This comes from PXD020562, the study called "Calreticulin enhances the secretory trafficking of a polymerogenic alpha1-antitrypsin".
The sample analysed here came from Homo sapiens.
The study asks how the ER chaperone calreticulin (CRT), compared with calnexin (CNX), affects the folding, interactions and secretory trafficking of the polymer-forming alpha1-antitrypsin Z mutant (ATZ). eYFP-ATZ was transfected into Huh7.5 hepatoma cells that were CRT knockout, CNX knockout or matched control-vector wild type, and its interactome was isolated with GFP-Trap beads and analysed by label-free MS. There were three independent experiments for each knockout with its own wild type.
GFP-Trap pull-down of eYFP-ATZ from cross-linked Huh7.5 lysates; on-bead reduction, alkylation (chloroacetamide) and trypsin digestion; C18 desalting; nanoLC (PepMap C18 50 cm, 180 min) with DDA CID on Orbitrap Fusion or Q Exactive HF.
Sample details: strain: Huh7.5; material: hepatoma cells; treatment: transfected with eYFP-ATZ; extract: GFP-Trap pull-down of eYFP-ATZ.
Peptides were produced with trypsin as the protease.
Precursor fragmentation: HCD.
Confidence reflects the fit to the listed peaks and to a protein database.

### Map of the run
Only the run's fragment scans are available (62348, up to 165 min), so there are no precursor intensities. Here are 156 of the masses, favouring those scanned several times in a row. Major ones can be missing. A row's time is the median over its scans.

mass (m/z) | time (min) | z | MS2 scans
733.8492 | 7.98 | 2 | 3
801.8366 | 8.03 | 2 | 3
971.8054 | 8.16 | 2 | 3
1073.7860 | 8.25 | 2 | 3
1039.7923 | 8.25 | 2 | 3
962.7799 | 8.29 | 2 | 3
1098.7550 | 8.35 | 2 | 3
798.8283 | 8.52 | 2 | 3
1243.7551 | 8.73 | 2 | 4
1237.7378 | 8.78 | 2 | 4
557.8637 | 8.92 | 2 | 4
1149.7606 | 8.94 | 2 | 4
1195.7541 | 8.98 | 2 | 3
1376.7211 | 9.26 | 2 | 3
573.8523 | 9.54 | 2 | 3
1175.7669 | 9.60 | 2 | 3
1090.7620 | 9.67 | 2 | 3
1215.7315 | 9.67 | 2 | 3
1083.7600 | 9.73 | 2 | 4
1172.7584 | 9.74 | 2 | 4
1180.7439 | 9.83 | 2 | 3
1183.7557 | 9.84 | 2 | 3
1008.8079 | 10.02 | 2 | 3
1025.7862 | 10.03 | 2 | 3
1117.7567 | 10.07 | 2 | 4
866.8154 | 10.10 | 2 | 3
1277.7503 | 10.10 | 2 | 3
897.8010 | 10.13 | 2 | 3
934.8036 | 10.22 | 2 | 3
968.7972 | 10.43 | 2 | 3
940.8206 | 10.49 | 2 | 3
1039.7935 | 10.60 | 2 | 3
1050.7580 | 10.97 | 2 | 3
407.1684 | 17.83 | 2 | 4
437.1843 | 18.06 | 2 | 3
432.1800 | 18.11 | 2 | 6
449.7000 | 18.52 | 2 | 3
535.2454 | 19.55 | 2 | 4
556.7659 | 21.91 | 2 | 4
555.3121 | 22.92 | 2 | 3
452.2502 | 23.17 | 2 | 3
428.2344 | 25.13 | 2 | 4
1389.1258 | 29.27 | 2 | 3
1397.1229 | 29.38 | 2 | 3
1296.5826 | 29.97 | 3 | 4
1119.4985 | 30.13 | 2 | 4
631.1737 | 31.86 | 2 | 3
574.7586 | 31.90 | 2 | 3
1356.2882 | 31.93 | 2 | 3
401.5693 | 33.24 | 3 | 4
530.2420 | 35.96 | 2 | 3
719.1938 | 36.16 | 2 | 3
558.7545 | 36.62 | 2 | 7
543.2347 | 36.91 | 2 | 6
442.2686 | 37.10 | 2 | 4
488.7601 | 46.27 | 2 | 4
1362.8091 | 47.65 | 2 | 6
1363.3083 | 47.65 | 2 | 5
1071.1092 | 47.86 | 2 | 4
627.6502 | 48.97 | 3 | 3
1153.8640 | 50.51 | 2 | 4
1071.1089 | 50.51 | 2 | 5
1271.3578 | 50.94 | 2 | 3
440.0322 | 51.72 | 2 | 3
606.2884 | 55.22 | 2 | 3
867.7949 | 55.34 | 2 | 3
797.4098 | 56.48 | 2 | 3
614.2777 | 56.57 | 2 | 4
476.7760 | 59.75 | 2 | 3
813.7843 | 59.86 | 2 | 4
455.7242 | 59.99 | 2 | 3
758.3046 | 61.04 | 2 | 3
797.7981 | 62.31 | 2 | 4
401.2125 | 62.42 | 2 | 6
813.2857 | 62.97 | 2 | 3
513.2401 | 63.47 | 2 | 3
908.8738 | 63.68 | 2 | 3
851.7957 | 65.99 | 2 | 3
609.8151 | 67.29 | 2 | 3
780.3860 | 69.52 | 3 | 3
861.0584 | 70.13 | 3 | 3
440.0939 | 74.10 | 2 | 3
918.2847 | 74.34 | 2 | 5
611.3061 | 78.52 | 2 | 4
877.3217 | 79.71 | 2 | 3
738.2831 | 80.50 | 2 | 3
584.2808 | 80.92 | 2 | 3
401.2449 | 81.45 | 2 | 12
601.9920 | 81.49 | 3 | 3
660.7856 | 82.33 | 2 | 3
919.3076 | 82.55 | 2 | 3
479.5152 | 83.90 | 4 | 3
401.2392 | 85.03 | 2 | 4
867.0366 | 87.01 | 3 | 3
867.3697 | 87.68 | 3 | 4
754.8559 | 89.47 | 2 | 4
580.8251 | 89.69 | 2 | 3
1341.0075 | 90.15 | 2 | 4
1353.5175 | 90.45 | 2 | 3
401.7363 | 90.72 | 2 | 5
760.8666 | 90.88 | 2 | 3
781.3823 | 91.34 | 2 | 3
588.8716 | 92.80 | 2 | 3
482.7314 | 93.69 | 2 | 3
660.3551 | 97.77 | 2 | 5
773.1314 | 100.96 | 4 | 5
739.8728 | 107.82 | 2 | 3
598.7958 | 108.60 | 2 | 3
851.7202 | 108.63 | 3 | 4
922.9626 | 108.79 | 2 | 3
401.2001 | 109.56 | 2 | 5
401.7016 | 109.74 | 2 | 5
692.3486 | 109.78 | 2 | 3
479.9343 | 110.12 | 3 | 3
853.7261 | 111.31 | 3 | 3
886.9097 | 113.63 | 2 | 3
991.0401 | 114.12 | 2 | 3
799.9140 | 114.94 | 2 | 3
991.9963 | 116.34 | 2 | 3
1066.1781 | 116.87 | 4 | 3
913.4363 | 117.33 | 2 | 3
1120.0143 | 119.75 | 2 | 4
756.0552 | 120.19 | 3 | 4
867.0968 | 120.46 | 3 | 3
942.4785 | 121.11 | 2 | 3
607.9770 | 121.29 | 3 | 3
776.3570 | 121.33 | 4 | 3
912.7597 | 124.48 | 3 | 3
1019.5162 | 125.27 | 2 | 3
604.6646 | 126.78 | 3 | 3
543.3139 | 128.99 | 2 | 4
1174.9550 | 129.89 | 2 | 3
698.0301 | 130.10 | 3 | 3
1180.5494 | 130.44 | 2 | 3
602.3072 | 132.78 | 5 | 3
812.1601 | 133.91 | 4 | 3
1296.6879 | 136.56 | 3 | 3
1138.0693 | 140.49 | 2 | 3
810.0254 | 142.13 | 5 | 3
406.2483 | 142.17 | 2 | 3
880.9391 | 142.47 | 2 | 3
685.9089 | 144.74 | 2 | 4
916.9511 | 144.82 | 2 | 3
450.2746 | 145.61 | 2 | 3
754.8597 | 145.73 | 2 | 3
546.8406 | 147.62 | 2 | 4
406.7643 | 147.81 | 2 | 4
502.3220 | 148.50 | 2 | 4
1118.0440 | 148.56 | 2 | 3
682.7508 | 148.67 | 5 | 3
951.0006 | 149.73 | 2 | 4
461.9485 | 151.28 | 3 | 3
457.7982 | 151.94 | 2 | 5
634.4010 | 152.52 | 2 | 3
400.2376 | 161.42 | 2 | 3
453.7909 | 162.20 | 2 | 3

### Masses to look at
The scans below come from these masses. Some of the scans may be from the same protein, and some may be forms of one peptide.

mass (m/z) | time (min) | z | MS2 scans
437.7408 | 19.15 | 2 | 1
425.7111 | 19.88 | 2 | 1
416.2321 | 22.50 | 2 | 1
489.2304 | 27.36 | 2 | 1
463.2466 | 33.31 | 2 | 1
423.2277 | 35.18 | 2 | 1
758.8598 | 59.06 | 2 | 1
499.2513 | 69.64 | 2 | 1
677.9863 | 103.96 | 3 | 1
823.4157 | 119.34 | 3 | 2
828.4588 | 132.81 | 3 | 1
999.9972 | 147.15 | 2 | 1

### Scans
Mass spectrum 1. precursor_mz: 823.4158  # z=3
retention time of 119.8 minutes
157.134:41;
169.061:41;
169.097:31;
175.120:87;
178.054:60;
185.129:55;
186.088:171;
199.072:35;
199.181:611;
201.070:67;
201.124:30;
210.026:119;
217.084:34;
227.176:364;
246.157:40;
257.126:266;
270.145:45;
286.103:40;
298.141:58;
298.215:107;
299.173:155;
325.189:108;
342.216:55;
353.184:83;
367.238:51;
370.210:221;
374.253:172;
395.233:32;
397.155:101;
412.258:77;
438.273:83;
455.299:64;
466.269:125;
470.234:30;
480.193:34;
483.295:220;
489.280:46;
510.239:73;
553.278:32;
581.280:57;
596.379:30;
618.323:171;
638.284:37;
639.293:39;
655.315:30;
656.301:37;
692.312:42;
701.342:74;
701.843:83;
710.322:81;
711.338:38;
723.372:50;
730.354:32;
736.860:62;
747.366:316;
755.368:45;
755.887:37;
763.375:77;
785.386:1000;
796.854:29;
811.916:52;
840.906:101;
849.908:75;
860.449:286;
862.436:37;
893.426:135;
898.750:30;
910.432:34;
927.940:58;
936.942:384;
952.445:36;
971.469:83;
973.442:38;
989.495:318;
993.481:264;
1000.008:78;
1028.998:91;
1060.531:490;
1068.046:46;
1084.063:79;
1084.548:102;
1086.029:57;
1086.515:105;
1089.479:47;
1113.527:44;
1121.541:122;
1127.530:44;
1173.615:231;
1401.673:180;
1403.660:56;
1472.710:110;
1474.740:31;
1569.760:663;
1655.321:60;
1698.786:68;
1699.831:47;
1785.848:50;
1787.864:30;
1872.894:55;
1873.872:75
Peak assignments: no ion series assigned
Possible identities: not identified

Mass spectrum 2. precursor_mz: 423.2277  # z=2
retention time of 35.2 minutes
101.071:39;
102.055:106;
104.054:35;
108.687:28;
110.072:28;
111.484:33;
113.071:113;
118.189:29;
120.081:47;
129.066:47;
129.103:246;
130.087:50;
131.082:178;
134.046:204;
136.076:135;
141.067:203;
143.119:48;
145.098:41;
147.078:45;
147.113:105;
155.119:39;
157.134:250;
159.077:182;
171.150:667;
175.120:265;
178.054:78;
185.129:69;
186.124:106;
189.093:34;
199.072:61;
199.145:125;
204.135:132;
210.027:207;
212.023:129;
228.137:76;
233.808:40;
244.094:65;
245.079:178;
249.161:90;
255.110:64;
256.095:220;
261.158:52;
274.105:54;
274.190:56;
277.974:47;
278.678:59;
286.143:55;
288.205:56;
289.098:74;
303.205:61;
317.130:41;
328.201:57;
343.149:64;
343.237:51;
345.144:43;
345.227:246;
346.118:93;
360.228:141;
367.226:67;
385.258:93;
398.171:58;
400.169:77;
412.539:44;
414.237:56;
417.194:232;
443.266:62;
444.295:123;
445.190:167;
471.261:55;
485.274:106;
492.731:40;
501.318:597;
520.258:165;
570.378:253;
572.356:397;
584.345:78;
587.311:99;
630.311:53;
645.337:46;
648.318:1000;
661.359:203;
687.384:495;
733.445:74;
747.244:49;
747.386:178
Peak assignments: 175.120: y1, 274.190: y2, 345.227: y3, 444.295: y4, 501.318: y5, 572.356: y6, 687.384: y7, 159.077: b2, 274.105: b3, 345.144: b4, 328.201: y3-NH3, 141.067: b2-H2O, 256.095: b3-H2O, 131.082: a2, 228.137: int(AGV), 244.094: int(DAG)
Possible identities:
#1 GTDAGVAVR	high
Source protein: Nondiscriminating glutamyl-tRNA synthetase EARS2, mitochondrial (EARS2, Q5JPH6)

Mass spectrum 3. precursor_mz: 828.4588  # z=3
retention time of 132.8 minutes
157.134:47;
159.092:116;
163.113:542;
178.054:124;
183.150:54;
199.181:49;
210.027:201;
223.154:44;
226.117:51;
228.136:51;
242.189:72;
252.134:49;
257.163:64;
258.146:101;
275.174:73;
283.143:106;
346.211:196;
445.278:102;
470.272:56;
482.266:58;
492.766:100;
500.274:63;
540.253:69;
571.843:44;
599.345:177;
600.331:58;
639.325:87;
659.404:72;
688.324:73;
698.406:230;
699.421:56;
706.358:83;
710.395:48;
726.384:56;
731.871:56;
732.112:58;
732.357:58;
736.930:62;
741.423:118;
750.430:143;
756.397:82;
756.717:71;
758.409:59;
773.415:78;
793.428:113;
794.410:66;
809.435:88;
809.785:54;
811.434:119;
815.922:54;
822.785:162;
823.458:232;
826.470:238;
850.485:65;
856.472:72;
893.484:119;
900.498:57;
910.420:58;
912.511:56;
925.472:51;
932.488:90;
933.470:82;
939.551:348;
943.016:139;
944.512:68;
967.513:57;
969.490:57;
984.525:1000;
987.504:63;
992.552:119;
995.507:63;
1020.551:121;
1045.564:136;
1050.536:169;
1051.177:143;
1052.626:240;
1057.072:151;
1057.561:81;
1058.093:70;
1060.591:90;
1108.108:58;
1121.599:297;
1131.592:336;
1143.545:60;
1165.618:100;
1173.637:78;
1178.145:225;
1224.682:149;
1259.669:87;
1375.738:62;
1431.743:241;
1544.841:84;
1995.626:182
Peak assignments: no ion series assigned
Possible identities: unknown

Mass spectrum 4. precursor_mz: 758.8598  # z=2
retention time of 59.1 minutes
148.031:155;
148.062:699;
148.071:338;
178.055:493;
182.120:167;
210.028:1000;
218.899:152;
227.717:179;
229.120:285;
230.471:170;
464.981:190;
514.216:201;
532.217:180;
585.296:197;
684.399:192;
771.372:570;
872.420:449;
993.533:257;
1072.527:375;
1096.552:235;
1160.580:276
Peak assignments: 585.296: y5, 771.372: y7, 872.420: y8, 1072.527: y10, 229.120: b2, 532.217: b5, 514.216: b5-H2O
Possible identities:
#1 IDESSLTGESDHVK	fairly high
Source protein: Plasma membrane calcium-transporting ATPase 1 (ATP2B1, P20020) (or a close relative)

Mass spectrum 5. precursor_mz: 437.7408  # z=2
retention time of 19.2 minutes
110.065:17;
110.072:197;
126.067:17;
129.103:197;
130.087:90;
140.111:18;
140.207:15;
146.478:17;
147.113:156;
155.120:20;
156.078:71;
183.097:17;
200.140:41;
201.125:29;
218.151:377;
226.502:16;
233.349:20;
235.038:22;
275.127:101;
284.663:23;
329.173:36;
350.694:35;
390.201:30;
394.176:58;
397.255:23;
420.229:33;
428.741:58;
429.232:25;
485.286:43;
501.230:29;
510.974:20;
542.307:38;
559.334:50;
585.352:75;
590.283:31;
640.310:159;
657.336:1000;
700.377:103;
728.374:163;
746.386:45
Peak assignments: 147.113: y1, 218.151: y2, 390.201: y4, 590.283: y6, 485.286: b4, 542.307: b5, 657.336: b6, 329.173: b6++, 728.374: b7, 129.103: y1-H2O, 130.087: y1-NH3, 200.140: y2-H2O, 201.125: y2-NH3, 501.230: y5-H2O, 640.310: b6-NH3, 700.377: a7, 428.741: parent-H2O++, 429.232: parent-NH3++
Possible identities:
#1 RKAEGDAK	high
Source protein: Non-histone chromosomal protein HMG-17 (HMGN2, P05204)

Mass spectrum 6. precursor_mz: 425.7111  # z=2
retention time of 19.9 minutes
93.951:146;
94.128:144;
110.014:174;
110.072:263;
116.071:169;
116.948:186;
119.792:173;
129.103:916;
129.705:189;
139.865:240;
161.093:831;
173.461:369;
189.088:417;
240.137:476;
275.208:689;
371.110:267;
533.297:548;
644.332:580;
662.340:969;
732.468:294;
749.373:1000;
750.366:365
Peak assignments: 275.208: y2, 533.297: y4, 662.340: y5, 749.373: y6, 189.088: b2, 129.103: y1-H2O, 644.332: y5-H2O, 161.093: a2
Possible identities:
#1 TSEEEKK	high
Source protein: Regulator of microtubule dynamics protein 1 (RMDN1, Q96DB5) (or a close relative)

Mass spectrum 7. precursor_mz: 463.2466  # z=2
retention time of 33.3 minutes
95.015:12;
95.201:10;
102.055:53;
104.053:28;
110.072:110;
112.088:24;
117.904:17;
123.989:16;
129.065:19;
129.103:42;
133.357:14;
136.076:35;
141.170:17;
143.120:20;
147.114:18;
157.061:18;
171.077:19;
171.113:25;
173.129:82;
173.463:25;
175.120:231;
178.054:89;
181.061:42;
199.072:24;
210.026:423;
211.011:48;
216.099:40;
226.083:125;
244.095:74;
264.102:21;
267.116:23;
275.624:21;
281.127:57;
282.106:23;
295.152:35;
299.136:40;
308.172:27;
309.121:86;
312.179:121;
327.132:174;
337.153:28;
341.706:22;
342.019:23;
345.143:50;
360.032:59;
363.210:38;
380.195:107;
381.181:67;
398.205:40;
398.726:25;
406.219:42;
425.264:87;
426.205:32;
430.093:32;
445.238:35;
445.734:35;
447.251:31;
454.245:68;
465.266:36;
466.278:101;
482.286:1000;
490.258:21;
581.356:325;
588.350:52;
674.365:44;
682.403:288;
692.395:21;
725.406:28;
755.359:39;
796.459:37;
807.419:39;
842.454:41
Peak assignments: 175.120: y1, 312.179: y2, 425.264: y3, 482.286: y4, 581.356: y5, 682.403: y6, 341.706: y6++, 398.726: y7++, 244.095: b2, 345.143: b3, 295.152: y2-NH3, 465.266: y4-NH3, 226.083: b2-H2O, 327.132: b3-H2O, 426.205: b4-H2O, 102.055: a1, 216.099: a2, 454.245: parent-H2O++, 143.120: int(GL-CO), 171.113: int(GL), 308.172: int(GLH), 110.072: imm. H, 112.088: imm. R-NH3
Possible identities:
#1 ENTVGLHR	high
Source protein: Mitochondrial-processing peptidase subunit alpha (PMPCA, Q10713)

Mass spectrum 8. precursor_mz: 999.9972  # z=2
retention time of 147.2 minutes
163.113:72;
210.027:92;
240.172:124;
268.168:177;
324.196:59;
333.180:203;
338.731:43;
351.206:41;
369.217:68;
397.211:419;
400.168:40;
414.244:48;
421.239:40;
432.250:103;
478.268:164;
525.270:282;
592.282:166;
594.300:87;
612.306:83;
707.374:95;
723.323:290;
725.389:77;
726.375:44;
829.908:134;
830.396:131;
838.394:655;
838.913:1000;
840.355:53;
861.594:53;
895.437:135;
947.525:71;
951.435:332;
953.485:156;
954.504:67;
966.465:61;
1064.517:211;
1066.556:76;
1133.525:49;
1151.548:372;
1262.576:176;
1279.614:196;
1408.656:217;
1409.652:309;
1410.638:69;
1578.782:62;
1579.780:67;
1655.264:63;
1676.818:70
Peak assignments: 333.180: y3, 432.250: y4, 592.282: y5, 723.323: y6, 951.435: y8, 1064.517: y9, 1151.548: y10, 1279.614: y11, 1408.656: y12, 1578.782: y14, 324.196: b3, 478.268: b5, 414.244: y4-H2O, 1262.576: y11-NH3, 829.908: y15-NH3++, 268.168: int(IPG), 397.211: int(PGLE), 525.270: int(PGLEQ), 612.306: int(PGLEQS), 1409.652: y12 iso1, 1579.780: y14 iso1
Possible identities:
#1 (pyro)-QVIPGLEQSLLDMC(cam)VGEK	high
Source protein: Peptidyl-prolyl cis-trans isomerase FKBP11 (FKBP11, Q9NYL4)

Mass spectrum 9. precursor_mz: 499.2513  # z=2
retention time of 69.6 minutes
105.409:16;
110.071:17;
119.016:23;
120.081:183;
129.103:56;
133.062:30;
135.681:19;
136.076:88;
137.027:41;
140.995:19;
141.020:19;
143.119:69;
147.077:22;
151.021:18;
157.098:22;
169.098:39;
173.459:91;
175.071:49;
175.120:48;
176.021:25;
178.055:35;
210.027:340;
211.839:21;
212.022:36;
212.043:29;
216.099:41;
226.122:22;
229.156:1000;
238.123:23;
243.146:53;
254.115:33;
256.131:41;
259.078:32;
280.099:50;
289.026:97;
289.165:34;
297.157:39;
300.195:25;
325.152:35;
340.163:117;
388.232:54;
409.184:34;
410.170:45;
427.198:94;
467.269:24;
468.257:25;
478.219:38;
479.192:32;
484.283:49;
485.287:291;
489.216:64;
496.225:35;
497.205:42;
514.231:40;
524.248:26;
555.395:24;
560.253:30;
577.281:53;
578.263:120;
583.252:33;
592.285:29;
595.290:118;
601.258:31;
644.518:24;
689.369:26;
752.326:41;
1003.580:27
Peak assignments: 229.156: y2, 300.195: y3, 484.283: y5, 175.071: b2, 514.231: b6, 601.258: b7, 254.115: b3-H2O, 325.152: b4-H2O, 496.225: b6-H2O, 497.205: b6-NH3, 583.252: b7-H2O, 752.326: b9-NH3, 147.077: a2, 226.122: int(PAG), 238.123: int(SPA-H2O), 256.131: int(SPA), 340.163: int(PAGN), 427.198: int(PAGNS), 524.248: int(PAGNSP)
Possible identities:
#1 SSPAGNSPAPL	high
Source protein: a variant or close relative of Retrotransposon-derived protein PEG10 (PEG10, Q86TG7)

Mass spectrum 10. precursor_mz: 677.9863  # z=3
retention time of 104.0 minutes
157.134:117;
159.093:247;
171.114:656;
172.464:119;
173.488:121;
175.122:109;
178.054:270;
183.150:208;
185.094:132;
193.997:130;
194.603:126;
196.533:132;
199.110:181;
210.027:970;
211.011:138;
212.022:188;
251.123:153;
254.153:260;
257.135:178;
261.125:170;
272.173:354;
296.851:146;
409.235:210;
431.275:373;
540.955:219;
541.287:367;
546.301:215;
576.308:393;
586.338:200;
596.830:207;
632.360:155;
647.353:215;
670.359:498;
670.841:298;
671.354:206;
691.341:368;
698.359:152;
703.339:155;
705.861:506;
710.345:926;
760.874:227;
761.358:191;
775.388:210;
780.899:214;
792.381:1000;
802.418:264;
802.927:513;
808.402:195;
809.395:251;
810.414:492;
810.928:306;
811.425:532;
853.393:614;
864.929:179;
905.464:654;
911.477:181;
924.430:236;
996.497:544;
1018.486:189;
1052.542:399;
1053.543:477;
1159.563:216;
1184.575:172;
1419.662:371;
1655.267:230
Peak assignments: 431.275: y3, 546.301: y4, 647.353: y5, 810.414: y6, 996.497: y7, 1159.563: y8, 1419.662: y10, 760.874: y11++, 809.395: y12++, 710.345: b7, 159.093: imm. W
Possible identities:
#1 EGIDPTPYYWYTDQRK	high
Source protein: Asparagine--tRNA ligase, cytoplasmic (NARS1, O43776)

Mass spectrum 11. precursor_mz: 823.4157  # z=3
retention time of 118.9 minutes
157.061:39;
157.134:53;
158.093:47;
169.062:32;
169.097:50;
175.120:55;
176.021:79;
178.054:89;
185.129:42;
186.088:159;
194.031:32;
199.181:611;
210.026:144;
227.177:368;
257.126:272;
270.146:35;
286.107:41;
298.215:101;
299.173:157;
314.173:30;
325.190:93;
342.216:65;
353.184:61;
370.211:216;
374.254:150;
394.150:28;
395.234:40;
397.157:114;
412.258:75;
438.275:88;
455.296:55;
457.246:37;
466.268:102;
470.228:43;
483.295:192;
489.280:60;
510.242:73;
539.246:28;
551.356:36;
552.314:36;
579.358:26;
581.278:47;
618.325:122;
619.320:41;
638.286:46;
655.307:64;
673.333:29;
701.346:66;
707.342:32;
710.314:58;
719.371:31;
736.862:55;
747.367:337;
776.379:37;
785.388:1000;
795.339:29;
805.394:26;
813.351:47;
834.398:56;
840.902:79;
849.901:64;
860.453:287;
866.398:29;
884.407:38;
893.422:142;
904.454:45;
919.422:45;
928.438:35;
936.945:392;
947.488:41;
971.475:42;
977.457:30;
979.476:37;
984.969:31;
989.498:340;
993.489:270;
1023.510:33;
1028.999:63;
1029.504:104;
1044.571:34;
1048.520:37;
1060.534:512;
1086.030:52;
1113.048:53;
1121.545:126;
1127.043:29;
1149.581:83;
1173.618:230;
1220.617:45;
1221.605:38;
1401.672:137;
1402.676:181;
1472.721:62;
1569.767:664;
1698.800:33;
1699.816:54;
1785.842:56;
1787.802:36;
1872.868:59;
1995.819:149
Peak assignments: no ion series assigned
Possible identities: unidentified

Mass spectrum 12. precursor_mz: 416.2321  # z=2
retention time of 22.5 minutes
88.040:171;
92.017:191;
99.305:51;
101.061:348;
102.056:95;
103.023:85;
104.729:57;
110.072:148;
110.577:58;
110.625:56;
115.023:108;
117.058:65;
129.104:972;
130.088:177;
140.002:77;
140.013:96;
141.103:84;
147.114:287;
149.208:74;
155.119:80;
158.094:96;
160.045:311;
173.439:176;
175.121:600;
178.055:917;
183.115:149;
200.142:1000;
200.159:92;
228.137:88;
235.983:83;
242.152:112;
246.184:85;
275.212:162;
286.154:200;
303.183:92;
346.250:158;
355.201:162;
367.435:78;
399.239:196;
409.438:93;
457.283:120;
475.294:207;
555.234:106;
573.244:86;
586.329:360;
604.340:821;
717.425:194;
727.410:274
Peak assignments: 147.114: y1, 275.212: y2, 346.250: y3, 475.294: y4, 604.340: y5, 717.425: y6, 228.137: b2, 129.104: y1-H2O, 130.088: y1-NH3, 457.283: y4-H2O, 586.329: y5-H2O, 200.142: a2, 102.056: imm. E
Possible identities:
#1 NLEEAKK	high
Source protein: Asparagine--tRNA ligase, cytoplasmic (NARS1, O43776) (or a close relative)

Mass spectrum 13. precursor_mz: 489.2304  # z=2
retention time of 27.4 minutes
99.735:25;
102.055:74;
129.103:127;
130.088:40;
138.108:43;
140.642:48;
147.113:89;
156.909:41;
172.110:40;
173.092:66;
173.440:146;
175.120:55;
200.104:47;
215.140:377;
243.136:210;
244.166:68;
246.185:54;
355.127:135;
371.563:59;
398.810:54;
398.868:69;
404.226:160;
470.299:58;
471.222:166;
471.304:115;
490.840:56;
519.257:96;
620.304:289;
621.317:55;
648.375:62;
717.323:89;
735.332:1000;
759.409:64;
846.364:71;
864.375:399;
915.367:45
Peak assignments: 175.120: y1, 404.226: y3, 519.257: y4, 620.304: y5, 735.332: y6, 864.375: y7, 243.136: b2, 717.323: y6-H2O, 846.364: y7-H2O, 215.140: a2, 102.055: imm. E
Possible identities:
#1 LEDTDQTR	high
Source protein: Nondiscriminating glutamyl-tRNA synthetase EARS2, mitochondrial (EARS2, Q5JPH6)

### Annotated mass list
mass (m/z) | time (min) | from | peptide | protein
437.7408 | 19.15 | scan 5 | RKAEGDAK | HMGN2
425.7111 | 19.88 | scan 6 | TSEEEKK | RMDN1 (or a close relative)
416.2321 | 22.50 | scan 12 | NLEEAKK | NARS1 (or a close relative)
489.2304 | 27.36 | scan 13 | LEDTDQTR | EARS2
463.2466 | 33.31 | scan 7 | ENTVGLHR | PMPCA
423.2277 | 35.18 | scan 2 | GTDAGVAVR | EARS2
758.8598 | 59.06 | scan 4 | IDESSLTGESDHVK | ATP2B1 (or a close relative)
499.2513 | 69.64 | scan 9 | SSPAGNSPAPL | a variant or close relative of PEG10
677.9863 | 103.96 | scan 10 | EGIDPTPYYWYTDQRK | NARS1
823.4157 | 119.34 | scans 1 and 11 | unknown | -
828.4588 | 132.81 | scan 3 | unknown | -
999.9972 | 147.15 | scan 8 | (pyro)-QVIPGLEQSLLDMC(cam)VGEK | FKBP11

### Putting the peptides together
- Scans 2 and 13: 2 peptides of Nondiscriminating glutamyl-tRNA synthetase EARS2, mitochondrial (EARS2, Q5JPH6). These scans cover residues 30-38 and 75-82 of its 523 residues.
- Scans 10 and 12: 2 peptides of Asparagine--tRNA ligase, cytoplasmic (NARS1, O43776). These scans cover residues 94-100 and 492-507 of its 548 residues. 1 of the peptides could also come from a close relative.